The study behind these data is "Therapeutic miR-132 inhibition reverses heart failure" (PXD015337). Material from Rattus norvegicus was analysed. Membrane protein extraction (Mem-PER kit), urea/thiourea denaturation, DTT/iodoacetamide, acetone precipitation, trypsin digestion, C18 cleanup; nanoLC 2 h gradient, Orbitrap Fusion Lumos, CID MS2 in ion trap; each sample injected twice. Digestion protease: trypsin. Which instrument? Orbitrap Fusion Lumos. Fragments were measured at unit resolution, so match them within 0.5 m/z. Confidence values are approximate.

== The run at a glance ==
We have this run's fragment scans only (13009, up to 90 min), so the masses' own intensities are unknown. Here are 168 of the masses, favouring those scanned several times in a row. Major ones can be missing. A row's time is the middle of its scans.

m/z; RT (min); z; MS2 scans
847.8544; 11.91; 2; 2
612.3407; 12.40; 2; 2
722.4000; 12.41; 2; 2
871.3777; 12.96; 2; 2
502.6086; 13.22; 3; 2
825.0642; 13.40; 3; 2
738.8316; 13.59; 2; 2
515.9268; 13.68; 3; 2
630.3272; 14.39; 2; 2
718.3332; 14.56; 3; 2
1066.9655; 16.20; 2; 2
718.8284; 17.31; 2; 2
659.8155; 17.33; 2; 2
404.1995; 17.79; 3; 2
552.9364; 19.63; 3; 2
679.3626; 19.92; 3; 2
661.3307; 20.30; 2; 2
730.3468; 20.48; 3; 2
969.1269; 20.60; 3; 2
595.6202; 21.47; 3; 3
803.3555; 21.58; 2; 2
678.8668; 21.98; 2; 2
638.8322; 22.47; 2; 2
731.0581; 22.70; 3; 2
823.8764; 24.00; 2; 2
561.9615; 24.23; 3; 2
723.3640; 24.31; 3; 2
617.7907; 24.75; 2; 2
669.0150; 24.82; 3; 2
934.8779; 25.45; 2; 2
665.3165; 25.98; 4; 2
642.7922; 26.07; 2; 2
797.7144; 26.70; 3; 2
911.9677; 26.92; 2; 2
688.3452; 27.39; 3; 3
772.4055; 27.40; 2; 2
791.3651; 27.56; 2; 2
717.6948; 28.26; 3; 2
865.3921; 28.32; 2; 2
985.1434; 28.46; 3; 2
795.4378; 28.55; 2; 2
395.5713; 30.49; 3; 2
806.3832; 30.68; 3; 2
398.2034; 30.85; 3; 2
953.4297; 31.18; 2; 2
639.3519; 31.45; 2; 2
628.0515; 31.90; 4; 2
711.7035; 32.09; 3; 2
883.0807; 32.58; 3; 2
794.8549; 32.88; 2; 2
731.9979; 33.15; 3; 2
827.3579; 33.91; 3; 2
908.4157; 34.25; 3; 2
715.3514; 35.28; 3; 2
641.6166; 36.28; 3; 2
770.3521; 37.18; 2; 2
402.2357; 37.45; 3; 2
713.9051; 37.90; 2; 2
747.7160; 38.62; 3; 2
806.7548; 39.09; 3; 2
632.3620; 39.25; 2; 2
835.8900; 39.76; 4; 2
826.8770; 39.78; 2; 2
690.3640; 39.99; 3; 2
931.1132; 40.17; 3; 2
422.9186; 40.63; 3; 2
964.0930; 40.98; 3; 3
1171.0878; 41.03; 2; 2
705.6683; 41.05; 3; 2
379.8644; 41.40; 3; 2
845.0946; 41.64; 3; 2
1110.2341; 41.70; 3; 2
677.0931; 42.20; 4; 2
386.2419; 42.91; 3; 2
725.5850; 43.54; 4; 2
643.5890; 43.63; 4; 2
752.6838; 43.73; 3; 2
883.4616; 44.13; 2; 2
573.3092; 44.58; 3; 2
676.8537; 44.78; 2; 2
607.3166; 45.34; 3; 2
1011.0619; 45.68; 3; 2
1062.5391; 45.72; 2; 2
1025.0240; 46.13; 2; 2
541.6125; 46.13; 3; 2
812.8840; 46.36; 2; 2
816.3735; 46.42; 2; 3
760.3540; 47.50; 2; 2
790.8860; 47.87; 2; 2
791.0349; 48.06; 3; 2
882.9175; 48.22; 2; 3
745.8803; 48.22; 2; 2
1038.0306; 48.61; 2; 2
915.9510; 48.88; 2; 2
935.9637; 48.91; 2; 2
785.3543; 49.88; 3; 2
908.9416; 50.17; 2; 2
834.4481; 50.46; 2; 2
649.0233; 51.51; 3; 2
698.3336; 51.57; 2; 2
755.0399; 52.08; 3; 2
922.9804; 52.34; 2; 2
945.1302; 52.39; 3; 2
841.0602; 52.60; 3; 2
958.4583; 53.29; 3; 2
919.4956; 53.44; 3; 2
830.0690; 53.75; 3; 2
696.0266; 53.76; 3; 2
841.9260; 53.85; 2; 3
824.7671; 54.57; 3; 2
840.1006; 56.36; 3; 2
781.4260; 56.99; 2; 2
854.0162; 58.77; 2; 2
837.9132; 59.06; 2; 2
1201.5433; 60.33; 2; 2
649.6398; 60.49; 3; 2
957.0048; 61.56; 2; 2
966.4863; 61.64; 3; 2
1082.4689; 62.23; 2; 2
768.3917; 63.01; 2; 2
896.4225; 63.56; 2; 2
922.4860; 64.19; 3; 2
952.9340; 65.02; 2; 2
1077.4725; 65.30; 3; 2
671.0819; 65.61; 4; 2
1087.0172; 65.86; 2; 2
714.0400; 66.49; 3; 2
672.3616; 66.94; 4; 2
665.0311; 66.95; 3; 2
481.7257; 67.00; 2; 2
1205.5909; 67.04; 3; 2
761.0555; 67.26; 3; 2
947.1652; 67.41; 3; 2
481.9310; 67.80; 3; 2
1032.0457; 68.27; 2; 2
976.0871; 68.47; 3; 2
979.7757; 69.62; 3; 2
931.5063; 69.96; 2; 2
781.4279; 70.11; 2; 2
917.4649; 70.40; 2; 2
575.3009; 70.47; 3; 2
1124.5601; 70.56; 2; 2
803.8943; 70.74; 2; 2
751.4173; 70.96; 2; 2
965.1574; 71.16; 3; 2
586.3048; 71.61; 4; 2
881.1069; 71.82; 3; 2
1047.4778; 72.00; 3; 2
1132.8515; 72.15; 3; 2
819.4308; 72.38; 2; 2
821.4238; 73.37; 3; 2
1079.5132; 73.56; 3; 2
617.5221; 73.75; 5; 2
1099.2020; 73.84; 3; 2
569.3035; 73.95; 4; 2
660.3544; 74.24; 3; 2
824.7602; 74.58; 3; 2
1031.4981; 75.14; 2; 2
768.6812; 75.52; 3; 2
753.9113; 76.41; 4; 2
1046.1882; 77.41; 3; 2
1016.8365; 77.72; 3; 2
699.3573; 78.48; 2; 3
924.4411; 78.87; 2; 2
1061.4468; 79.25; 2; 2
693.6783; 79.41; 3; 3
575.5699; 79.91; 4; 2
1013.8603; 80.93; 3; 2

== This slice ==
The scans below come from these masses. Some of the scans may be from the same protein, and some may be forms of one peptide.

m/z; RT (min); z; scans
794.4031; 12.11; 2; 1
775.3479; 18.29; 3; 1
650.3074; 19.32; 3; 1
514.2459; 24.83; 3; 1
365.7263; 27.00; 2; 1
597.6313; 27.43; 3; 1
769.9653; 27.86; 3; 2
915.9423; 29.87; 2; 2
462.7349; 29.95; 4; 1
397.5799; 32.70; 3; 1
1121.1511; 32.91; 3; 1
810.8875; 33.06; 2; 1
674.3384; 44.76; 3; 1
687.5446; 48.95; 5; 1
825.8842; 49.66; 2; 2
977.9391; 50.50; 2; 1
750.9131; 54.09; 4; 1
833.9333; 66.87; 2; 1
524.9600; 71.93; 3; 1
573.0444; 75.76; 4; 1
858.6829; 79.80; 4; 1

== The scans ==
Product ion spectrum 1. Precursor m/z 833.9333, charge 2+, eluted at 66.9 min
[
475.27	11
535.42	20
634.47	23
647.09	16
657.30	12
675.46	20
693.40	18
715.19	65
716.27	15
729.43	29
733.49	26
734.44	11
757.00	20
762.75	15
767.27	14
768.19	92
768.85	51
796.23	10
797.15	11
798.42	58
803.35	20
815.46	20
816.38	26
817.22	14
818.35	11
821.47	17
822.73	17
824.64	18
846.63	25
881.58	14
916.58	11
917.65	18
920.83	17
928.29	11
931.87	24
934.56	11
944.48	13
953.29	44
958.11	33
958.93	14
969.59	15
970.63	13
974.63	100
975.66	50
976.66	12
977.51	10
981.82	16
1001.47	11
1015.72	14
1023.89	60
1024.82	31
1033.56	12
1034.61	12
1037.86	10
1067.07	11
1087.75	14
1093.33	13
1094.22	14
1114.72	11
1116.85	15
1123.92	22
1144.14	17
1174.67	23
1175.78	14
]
ID: EYAESIGALVVETSAK
Match probability: 99%
Source protein: Ras-related protein Rab-31 (Rab31, Q6GQP4)
Peaks accounted for: b4-H2O = 475.27 | y5 = 535.42 | y6 = 634.47 | b6-H2O = 675.46 | b6 = 693.40 | y7 = 733.49 | y7 iso1 = 734.44 | b8 = 821.47 | y8 = 846.63 | b9-H2O = 916.58 | y9 = 917.65 | b9 = 934.56 | y10 = 974.63 | y10 iso1 = 975.66 | b10 = 1033.56 | y11 = 1087.75 | b11-H2O = 1114.72 | y12 = 1174.67 | y12 iso1 = 1175.78

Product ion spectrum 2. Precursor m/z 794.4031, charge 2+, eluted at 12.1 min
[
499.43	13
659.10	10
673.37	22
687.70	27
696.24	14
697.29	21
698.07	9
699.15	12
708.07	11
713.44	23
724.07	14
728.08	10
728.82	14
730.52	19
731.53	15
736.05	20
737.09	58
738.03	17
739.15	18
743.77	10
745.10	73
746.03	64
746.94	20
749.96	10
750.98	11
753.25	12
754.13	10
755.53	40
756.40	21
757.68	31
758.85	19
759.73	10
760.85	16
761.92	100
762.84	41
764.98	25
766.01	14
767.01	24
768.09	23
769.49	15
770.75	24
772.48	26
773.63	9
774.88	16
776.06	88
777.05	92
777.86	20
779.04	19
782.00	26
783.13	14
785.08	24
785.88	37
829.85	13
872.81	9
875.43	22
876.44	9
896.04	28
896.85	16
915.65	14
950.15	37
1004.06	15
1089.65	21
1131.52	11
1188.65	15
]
ID: DVGKVVDSDRPEGSK
Match probability: 99%
Source protein: Cadherin-13 (Cdh13, F1M7X3)
Peaks accounted for: b5 = 499.43 | y12²⁺ = 659.10 | y6 = 673.37 | b7 = 713.44 | y14²⁺ = 737.09 | precursor-H2O²⁺ = 785.88 | y8 = 875.43 | y8 iso1 = 876.44 | b9 = 915.65 | y10 = 1089.65 | y11 = 1188.65

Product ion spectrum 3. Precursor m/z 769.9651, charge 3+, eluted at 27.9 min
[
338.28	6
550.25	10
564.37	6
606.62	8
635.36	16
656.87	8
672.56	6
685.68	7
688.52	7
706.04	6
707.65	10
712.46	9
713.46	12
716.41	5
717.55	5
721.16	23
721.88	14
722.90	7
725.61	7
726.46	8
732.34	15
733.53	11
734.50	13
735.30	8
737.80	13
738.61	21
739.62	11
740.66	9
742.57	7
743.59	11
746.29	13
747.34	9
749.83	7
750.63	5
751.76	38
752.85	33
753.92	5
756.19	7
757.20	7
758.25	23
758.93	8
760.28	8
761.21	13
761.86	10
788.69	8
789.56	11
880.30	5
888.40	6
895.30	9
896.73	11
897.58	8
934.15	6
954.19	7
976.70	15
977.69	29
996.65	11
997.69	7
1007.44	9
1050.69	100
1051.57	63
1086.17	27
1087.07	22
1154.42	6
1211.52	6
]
ID: HAFC(cam)TDYTTGFC(cam)C(cam)HC(cam)QSR
Match probability: 99%
Source protein: Nidogen-2 (Nid2, B5DFC9)
Peaks accounted for: b3-H2O = 338.28 | y4 = 550.25 | y10²⁺ = 656.87 | y11²⁺ = 707.65 | b6 = 732.34 | b7 = 895.30 | y14²⁺ = 896.73 | y15²⁺ = 976.70 | y7 = 1007.44 | y16²⁺ = 1050.69 | y17²⁺ = 1086.17 | y9 = 1211.52

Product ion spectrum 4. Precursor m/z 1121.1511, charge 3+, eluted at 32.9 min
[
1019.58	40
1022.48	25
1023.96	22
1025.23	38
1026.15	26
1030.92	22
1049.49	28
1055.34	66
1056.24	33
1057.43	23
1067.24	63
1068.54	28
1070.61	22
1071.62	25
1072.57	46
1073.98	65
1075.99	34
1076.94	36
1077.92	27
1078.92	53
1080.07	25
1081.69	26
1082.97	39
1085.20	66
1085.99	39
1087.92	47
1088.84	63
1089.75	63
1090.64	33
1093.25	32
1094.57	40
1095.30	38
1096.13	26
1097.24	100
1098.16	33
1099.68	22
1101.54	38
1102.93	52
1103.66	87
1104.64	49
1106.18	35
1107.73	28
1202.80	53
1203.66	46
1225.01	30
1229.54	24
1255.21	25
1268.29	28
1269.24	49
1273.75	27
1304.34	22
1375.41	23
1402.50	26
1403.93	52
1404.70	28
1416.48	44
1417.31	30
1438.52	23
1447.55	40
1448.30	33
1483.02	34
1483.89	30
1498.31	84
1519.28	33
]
ID: TPGAAASGAAASSNDGNC(cam)GC(cam)LPNPGTFEEC(cam)HRK
Match probability: 90%
Source protein: Mitochondrial import receptor subunit TOM40 homolog (Tomm40, Q75Q40)
Peaks accounted for: y18²⁺ = 1067.24 | y21²⁺ = 1225.01 | b15 = 1229.54 | y23²⁺ = 1304.34 | y25²⁺ = 1375.41 | y26²⁺ = 1403.93 | y28²⁺ = 1483.02

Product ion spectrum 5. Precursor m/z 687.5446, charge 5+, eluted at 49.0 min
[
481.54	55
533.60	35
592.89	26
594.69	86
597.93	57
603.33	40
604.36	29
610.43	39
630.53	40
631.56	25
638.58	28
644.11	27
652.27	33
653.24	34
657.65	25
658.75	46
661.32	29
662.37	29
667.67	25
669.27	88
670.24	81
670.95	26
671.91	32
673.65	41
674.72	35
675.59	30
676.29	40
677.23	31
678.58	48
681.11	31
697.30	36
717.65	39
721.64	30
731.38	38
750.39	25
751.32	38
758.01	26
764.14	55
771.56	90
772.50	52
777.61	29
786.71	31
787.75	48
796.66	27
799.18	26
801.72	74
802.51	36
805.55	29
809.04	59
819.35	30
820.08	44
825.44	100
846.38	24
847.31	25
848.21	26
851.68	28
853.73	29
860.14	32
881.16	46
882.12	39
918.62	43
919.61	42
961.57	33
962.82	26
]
ID: QFRDEELEHHDTGLEHDAELAPAYTLLKR
Match probability: 99%
Source protein: NADPH-dependent 3-demethoxyubiquinone 3-hydroxylase, mitochondrial (Coq7, Q63619)
Peaks accounted for: b9²⁺ = 592.89 | y5 = 630.53 | b5 = 676.29 | y21³⁺ = 796.66 | b6 = 805.55 | b7 = 918.62 | y8 = 961.57

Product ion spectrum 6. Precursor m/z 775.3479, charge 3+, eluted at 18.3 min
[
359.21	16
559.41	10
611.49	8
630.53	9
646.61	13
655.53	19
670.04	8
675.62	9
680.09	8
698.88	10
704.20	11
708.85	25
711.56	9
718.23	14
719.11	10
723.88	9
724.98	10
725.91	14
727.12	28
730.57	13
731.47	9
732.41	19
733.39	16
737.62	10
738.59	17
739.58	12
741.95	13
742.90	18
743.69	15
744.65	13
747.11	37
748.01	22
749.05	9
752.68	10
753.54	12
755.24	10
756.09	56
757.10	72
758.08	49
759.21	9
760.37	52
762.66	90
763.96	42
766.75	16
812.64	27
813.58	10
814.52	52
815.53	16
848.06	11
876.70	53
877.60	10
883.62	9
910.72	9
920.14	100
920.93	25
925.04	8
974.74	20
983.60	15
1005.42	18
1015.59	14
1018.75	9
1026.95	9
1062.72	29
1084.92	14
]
ID: SLDGLSGAC(cam)GGGGSSSSGEAGAGGGRR
Match probability: 90%
Source protein: BLOC-1-related complex subunit 6 (Borcs6, Q66H43)
Peaks accounted for: y7 or b7 = 630.53 | y16²⁺ or b16²⁺ = 675.62 | y18²⁺ = 732.41 | y19²⁺ or b19²⁺ = 812.64 | y20²⁺ or b20²⁺ = 848.06 | y21²⁺ or b21²⁺ = 876.70 | y22²⁺ = 920.14 | y25²⁺ = 1062.72

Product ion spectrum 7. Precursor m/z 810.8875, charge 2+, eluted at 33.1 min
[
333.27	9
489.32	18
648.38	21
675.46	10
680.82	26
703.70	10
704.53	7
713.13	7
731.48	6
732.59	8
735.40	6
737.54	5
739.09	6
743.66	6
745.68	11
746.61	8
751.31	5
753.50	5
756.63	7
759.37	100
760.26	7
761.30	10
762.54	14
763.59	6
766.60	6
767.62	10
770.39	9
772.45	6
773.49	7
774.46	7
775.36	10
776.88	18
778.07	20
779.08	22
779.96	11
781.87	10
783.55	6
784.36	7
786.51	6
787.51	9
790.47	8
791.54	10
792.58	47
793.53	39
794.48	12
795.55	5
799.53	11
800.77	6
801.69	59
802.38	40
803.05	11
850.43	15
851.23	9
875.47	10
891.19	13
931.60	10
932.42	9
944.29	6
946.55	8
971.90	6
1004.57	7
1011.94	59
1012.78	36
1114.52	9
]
ID: TLSGEEEAESVGVASR
Match probability: 90%
Source protein: BLOC-1-related complex subunit 6 (Borcs6, Q66H43)
Peaks accounted for: y3 = 333.27 | y5 = 489.32 | y7 = 675.46 | y8-H2O = 786.51 | precursor-H2O²⁺ = 801.69 | y9 = 875.47 | b9 = 946.55 | y10 = 1004.57 | b11-H2O = 1114.52

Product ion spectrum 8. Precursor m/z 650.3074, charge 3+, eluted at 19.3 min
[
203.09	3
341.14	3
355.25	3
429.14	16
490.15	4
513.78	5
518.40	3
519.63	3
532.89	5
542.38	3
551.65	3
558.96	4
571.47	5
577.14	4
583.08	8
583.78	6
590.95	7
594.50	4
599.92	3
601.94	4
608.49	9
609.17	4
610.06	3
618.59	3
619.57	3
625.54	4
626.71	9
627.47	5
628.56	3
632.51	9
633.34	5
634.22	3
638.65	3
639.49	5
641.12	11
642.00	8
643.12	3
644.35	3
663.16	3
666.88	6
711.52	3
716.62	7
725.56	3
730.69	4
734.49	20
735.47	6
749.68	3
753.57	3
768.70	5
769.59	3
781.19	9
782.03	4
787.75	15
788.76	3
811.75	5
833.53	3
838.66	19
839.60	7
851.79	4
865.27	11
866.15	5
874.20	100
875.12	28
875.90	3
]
ID: AMADEVNEKQVYDAHTK
Match probability: 99%
Source protein: Caveolin-1 (Cav1, P41350)
Peaks accounted for: b2 = 203.09 | y15³⁺ = 583.08 | b11²⁺ = 608.49 | y16³⁺ = 626.71 | y6 = 734.49 | y6 iso1 = 735.47 | y13²⁺ = 781.19 | y7 = 833.53 | y14²⁺ = 838.66 | y15²⁺ = 874.20

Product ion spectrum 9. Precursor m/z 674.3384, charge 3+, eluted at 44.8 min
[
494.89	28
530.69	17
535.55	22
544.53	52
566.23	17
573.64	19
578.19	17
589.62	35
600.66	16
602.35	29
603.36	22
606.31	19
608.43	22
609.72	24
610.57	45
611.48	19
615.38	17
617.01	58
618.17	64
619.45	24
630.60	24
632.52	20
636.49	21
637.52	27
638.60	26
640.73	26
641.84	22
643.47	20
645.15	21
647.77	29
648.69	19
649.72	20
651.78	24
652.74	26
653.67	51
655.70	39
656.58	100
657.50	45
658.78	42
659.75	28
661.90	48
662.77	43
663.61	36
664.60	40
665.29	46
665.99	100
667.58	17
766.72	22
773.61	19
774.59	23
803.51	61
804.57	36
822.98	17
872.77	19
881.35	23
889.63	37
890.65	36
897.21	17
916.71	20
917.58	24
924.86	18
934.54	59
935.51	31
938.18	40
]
ID: FKTPEDAQAVMNAQTEIK
Match probability: 99%
Source protein: La-related protein 7 (Larp7, Q5XI01)
Peaks accounted for: b9²⁺ = 494.89 | b10²⁺ = 544.53 | y11²⁺ = 617.01 | y5 = 618.17 | y12²⁺ = 652.74 | b14²⁺ = 766.72 | y14²⁺ = 774.59 | y7 = 803.51 | y7 iso1 = 804.57 | y15²⁺ = 822.98 | y8 = 934.54 | y8 iso1 = 935.51 | b17²⁺ = 938.18

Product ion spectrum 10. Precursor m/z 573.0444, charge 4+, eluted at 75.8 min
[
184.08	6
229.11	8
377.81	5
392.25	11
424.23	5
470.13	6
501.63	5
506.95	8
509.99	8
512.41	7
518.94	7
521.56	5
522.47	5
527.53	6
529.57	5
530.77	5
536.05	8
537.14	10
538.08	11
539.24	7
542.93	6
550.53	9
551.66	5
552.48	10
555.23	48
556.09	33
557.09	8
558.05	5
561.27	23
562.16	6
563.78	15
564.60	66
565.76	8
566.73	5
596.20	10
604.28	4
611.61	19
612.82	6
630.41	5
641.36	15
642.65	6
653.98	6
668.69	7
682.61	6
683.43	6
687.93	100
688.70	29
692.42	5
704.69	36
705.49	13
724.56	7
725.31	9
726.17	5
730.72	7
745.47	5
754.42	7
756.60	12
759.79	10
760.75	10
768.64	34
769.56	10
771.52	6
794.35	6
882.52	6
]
ID: VEGPEEIQWFSDKFSLHLK
Match probability: 99%
Source protein: Citramalyl-CoA lyase, mitochondrial (Clybl, Q5I0K3)
Peaks accounted for: b2 = 229.11 | y9²⁺ = 538.08 | y13³⁺ = 550.53 | y10²⁺ = 611.61 | b6 = 641.36 | y17³⁺ = 687.93 | y11²⁺ = 704.69 | b7 = 754.42 | y12²⁺ = 768.64 | b8 = 882.52

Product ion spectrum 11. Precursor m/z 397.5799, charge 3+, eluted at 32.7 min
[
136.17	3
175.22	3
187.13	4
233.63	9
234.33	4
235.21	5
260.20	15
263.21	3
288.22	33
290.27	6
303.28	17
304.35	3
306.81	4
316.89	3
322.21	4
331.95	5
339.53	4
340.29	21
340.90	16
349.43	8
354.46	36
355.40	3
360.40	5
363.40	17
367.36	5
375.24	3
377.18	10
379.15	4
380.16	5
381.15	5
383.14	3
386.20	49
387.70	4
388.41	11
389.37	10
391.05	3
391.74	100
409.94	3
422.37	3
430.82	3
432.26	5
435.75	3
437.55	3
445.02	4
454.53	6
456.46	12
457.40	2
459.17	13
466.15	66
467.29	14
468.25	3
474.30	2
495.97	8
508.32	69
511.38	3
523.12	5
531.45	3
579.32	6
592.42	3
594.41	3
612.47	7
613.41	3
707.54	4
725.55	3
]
ID: KLLVGTLYQR
Match probability: 99%
Source protein: Serum paraoxonase/arylesterase 2 (Pon2, Q6AXM8)
Peaks accounted for: immonium Y = 136.17 | y1 = 175.22 | y3²⁺ = 233.63 | y2 = 303.28 | y5²⁺ = 340.90 | b7-H2O²⁺ = 354.46 | b7²⁺ = 363.40 | precursor-H2O³⁺ = 391.74 | b4 = 454.53 | y3 = 466.15 | y3 iso1 = 467.29 | b5 = 511.38 | y4 = 579.32 | b6 = 612.47 | b6 iso1 = 613.41 | b7 = 725.55

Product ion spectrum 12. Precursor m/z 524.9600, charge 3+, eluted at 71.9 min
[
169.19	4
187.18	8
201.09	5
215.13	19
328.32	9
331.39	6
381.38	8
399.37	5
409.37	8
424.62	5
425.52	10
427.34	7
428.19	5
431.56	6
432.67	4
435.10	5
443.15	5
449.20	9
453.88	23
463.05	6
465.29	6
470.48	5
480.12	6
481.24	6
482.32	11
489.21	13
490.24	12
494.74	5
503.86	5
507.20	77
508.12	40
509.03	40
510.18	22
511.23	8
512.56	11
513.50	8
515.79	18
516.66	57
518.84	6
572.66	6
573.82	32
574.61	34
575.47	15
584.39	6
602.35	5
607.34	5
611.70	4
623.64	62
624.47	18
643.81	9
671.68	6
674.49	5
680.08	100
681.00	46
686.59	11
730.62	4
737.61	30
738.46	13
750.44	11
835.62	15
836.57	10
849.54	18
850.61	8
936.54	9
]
ID: VDIVQAVWSPFRR
Match probability: 99%
Source protein: Vitamin K-dependent gamma-carboxylase (Ggcx, O88496)
Peaks accounted for: a2 = 187.18 | b2 = 215.13 | b3 = 328.32 | b4 = 427.34 | y11³⁺ = 453.88 | y9²⁺ = 573.82 | y10²⁺ = 623.64 | y11²⁺ = 680.08 | y12²⁺ = 737.61

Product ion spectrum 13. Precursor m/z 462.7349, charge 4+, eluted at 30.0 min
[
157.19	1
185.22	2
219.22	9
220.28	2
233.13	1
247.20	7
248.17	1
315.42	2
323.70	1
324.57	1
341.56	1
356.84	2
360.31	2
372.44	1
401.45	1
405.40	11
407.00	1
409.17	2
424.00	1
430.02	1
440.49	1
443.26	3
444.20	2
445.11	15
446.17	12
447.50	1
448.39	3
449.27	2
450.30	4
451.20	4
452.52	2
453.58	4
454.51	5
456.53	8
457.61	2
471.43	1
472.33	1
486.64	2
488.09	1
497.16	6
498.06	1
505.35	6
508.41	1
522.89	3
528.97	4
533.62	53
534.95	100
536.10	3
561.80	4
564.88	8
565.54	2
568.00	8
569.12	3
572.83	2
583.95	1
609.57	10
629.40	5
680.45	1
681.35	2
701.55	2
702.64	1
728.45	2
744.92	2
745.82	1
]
ID: no confident match

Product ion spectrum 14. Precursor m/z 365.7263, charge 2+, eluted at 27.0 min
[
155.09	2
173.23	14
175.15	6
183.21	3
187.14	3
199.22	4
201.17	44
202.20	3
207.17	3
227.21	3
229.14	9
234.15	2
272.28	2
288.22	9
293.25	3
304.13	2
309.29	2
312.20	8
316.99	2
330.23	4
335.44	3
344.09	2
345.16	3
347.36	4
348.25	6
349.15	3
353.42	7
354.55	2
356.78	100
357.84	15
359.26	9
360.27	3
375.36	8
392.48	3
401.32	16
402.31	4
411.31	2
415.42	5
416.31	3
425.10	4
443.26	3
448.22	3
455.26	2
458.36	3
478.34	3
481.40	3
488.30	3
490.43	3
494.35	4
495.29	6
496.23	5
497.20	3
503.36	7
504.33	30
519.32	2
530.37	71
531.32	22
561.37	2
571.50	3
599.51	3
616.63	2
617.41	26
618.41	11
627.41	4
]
ID: ISSKPAK
Match probability: 80%
Source protein: Parathyroid hormone 2 receptor (Pth2r, P70555) (or a close relative), if the peptide is right
Peaks accounted for: a2 = 173.23 | b2-H2O = 183.21 | b2 = 201.17 | b3 = 288.22 | precursor-H2O²⁺ = 356.78 | y4 = 443.26 | b5-H2O = 495.29 | y5 = 530.37 | y5 iso1 = 531.32 | y6 = 617.41 | y6 iso1 = 618.41

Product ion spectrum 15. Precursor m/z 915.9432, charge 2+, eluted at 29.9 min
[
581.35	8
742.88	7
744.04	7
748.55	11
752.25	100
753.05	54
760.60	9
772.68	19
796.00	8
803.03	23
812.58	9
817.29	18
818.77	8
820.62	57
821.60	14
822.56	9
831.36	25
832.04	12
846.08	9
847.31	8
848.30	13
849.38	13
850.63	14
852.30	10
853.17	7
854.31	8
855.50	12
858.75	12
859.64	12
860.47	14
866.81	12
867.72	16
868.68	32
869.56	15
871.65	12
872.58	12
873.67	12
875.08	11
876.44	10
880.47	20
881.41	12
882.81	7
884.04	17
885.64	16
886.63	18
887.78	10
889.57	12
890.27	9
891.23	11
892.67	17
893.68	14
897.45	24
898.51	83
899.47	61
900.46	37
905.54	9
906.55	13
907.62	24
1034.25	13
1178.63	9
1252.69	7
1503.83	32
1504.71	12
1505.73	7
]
ID: AVGTPGGNSGGAGPGISTMSR
Match probability: 90%
Source protein: Protein PRRC2A (Prrc2a, Q6MG48)
Peaks accounted for: y5 = 581.35 | y17-H2O²⁺ = 742.88 | y17²⁺ = 752.25 | y8-NH3 or y19²⁺ = 831.36 | y8 = 848.30 | b11 = 855.50 | y20²⁺ = 880.47 | y9 = 905.54

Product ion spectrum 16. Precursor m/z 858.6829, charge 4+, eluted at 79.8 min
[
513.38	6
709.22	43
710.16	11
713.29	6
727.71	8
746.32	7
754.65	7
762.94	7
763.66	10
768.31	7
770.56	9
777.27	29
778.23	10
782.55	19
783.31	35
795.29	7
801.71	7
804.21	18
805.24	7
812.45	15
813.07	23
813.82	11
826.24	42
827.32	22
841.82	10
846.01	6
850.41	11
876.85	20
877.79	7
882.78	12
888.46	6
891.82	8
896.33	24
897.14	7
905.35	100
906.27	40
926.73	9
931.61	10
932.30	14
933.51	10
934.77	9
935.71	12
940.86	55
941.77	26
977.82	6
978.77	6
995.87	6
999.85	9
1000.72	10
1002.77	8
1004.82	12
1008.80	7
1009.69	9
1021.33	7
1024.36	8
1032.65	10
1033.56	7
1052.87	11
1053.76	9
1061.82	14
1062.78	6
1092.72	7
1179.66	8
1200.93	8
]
ID: KEEVGGAVYVFMNQAGTSFPDQPSLLLHGPSR
Match probability: 90%
Source protein: Integrin alpha 3 variant B (Itga3, I4DUB5)
Peaks accounted for: y13²⁺ = 709.22 | b8 = 770.56 | y14²⁺ = 782.55 | b15²⁺ = 812.45 | y15²⁺ = 826.24 | y16²⁺ = 876.85 | b17²⁺ = 891.82 | y17²⁺ = 905.35 | y18²⁺ = 940.86 | y19²⁺ = 1004.82 | b19²⁺ = 1008.80 | b10 = 1032.65 | b10 iso1 = 1033.56 | y20²⁺ = 1061.82 | b11 = 1179.66 | y22²⁺ = 1200.93

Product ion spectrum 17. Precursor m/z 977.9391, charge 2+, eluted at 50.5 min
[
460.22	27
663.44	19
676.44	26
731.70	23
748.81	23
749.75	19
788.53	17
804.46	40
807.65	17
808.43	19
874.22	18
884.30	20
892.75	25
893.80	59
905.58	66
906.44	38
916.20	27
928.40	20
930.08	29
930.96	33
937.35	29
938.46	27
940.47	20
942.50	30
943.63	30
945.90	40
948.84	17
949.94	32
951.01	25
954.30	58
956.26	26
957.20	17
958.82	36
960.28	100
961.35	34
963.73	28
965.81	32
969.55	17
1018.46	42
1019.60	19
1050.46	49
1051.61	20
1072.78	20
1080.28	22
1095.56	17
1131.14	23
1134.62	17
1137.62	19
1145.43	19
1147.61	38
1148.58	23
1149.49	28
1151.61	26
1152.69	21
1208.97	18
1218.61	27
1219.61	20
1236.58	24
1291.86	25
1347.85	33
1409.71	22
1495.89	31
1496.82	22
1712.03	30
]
ID: MFAEEEAELTQESSPEK
Match probability: 90%
Source protein: Nucleotide exchange factor SIL1 (Sil1, Q6P6S4)
Peaks accounted for: y4 = 460.22 | y6 = 676.44 | y7 = 804.46 | b7 = 808.43 | y8 = 905.58 | y8 iso1 = 906.44 | b8 = 937.35 | y9 = 1018.46 | y9 iso1 = 1019.60 | b9 = 1050.46 | b9 iso1 = 1051.61 | y10 = 1147.61 | y10 iso1 = 1148.58 | b10 = 1151.61 | b10 iso1 = 1152.69 | y11 = 1218.61 | y11 iso1 = 1219.61 | y12 = 1347.85 | b13 = 1495.89 | b13 iso1 = 1496.82

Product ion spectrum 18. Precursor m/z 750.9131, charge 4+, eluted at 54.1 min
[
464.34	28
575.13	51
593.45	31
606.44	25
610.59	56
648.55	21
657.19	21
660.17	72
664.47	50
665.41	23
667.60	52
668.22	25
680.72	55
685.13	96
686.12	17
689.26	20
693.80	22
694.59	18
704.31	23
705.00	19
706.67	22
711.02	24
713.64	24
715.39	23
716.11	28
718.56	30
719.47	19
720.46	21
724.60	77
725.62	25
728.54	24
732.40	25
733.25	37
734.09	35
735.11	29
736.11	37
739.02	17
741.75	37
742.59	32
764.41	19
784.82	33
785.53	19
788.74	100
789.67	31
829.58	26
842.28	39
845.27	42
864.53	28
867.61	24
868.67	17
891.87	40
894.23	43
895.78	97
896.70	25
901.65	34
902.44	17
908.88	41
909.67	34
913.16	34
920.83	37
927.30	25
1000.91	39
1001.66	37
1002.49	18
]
ID: AAVC(cam)TELKQPLTIQEVAPRPIGPQEVR
Match probability: 99%
Source protein: Quinone oxidoreductase-like protein 2 (B0BNC9)
Peaks accounted for: b11²⁺ = 606.44 | b12²⁺ = 657.19 | b13²⁺ = 713.64 | y13²⁺ = 724.60 | y14²⁺ = 788.74 | b15²⁺ = 842.28 | y15²⁺ = 845.27 | b16²⁺ = 891.87 | y16²⁺ or y8 = 895.78 | y24³⁺ = 920.83 | b17²⁺ = 927.30 | y18²⁺ = 1000.91 | b9 = 1001.66 | b9 iso1 = 1002.49

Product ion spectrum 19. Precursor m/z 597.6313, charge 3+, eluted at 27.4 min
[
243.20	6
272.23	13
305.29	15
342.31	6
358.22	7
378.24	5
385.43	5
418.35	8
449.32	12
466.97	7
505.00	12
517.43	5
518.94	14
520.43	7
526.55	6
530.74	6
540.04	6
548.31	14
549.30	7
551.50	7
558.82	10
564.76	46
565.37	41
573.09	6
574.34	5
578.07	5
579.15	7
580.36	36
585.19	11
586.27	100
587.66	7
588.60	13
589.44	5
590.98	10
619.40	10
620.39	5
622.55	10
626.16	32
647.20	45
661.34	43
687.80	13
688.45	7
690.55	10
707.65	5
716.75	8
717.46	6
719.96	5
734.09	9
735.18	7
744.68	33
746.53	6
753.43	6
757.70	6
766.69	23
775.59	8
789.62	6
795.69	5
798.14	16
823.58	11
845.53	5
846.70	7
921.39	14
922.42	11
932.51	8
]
ID: VPQSTKAEMEAAVAAC(cam)K
Match probability: 90%
Source protein: Methylmalonate-semialdehyde/malonate-semialdehyde dehydrogenase [acylating], mitochondrial (Aldh6a1, Q02253)
Peaks accounted for: y3 = 378.24 | y4 = 449.32 | y5 = 548.31 | b10²⁺ = 551.50 | y16³⁺ = 564.76 | y6 = 619.40 | y6 iso1 = 620.39 | b12²⁺ = 622.55 | y7 or y13²⁺ = 690.55 | b14²⁺ = 707.65 | y14²⁺ or b15-H2O²⁺ = 734.09 | y15²⁺ = 798.14 | y16²⁺ = 846.70 | y9-H2O = 932.51

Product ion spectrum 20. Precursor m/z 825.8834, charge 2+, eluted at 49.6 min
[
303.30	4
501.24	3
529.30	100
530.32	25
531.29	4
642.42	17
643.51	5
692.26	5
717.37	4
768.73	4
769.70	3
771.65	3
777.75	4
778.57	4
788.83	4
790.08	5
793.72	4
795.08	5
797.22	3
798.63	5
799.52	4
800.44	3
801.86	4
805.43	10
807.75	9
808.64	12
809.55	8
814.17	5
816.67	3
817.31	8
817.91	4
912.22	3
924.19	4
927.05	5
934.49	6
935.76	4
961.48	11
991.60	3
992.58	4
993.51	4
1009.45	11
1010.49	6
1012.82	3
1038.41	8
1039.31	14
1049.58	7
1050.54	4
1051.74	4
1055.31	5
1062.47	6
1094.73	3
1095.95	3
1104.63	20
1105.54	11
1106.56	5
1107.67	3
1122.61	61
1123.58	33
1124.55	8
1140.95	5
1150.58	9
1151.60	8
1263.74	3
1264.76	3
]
ID: DSGQLTDEYLPEQR
Match probability: 99%
Source protein: Nidogen-2 (Nid2, B5DFC9)
Peaks accounted for: y2 = 303.30 | b5 = 501.24 | y4 = 529.30 | y4 iso1 = 530.32 | y5 = 642.42 | y5 iso1 = 643.51 | b7 = 717.37 | y6 = 805.43 | y7 = 934.49 | b9 = 1009.45 | b9 iso1 = 1010.49 | y8 = 1049.58 | y8 iso1 = 1050.54 | b10-H2O = 1104.63 | b10 = 1122.61 | b10 iso1 = 1123.58 | y9 = 1150.58 | y9 iso1 = 1151.60 | y10 = 1263.74 | y10 iso1 = 1264.76

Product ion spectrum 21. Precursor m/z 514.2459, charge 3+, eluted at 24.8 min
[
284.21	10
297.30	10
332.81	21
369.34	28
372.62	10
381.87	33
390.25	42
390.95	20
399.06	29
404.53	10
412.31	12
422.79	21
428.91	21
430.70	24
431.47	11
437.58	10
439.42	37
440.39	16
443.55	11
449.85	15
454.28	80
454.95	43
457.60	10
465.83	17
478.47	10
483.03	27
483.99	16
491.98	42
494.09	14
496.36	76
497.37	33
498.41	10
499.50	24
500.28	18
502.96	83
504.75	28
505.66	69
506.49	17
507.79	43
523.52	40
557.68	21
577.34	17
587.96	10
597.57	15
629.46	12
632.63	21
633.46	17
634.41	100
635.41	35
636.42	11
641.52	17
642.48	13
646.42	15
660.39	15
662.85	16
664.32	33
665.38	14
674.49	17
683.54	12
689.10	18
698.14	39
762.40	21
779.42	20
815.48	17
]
ID: AGHMVPADQGDMALK
Match probability: 99%
Source protein: Retinoid-inducible serine carboxypeptidase (Scpep1, Q920A6)
Peaks accounted for: b7²⁺ = 332.81 | y7²⁺ = 381.87 | b8²⁺ = 390.25 | y8²⁺ = 439.42 | b9²⁺ = 454.28 | b10²⁺ = 483.03 | b5 = 496.36 | b5 iso1 = 497.37 | y10²⁺ = 523.52 | y5 = 577.34 | y6 = 634.41 | y6 iso1 = 635.41 | b13²⁺ = 641.52 | b7 = 664.32 | b7 iso1 = 665.38 | b14²⁺ = 698.14 | y7 = 762.40 | b8 = 779.42

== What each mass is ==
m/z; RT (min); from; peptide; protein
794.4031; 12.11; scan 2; DVGKVVDSDRPEGSK; Cdh13
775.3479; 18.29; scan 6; SLDGLSGAC(cam)GGGGSSSSGEAGAGGGRR; Borcs6
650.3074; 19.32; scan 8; AMADEVNEKQVYDAHTK; Cav1
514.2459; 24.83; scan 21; AGHMVPADQGDMALK; Scpep1
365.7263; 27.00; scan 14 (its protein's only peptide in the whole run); ISSKPAK (uncertain); Pth2r (or a close relative), if the peptide is right (rests on one peptide)
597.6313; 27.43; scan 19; VPQSTKAEMEAAVAAC(cam)K; Aldh6a1
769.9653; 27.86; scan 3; HAFC(cam)TDYTTGFC(cam)C(cam)HC(cam)QSR; Nid2
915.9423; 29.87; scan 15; AVGTPGGNSGGAGPGISTMSR; Prrc2a
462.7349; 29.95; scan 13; unassigned; -
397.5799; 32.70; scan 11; KLLVGTLYQR; Pon2
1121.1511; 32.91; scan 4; TPGAAASGAAASSNDGNC(cam)GC(cam)LPNPGTFEEC(cam)HRK; Tomm40
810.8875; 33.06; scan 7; TLSGEEEAESVGVASR; Borcs6
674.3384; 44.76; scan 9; FKTPEDAQAVMNAQTEIK; Larp7
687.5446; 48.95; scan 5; QFRDEELEHHDTGLEHDAELAPAYTLLKR; Coq7
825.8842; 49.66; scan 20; DSGQLTDEYLPEQR; Nid2
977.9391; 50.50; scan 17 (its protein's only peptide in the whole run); MFAEEEAELTQESSPEK; Sil1 (rests on one peptide)
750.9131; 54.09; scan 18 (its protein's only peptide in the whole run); AAVC(cam)TELKQPLTIQEVAPRPIGPQEVR; Quinone oxidoreductase-like protein 2 (B0BNC9) (rests on one peptide)
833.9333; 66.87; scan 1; EYAESIGALVVETSAK; Rab31
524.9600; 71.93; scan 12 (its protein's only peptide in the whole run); VDIVQAVWSPFRR; Ggcx (rests on one peptide)
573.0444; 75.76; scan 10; VEGPEEIQWFSDKFSLHLK; Clybl
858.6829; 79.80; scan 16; KEEVGGAVYVFMNQAGTSFPDQPSLLLHGPSR; Itga3

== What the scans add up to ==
- Scans 3 and 20: 2 peptides of Nidogen-2 (Nid2, B5DFC9). These scans cover residues 514-531 and 1365-1378 of its 1396 residues.
- Scans 6 and 7: 2 peptides of BLOC-1-related complex subunit 6 (Borcs6, Q66H43). These scans cover residues 41-56 and 173-199 of its 360 residues.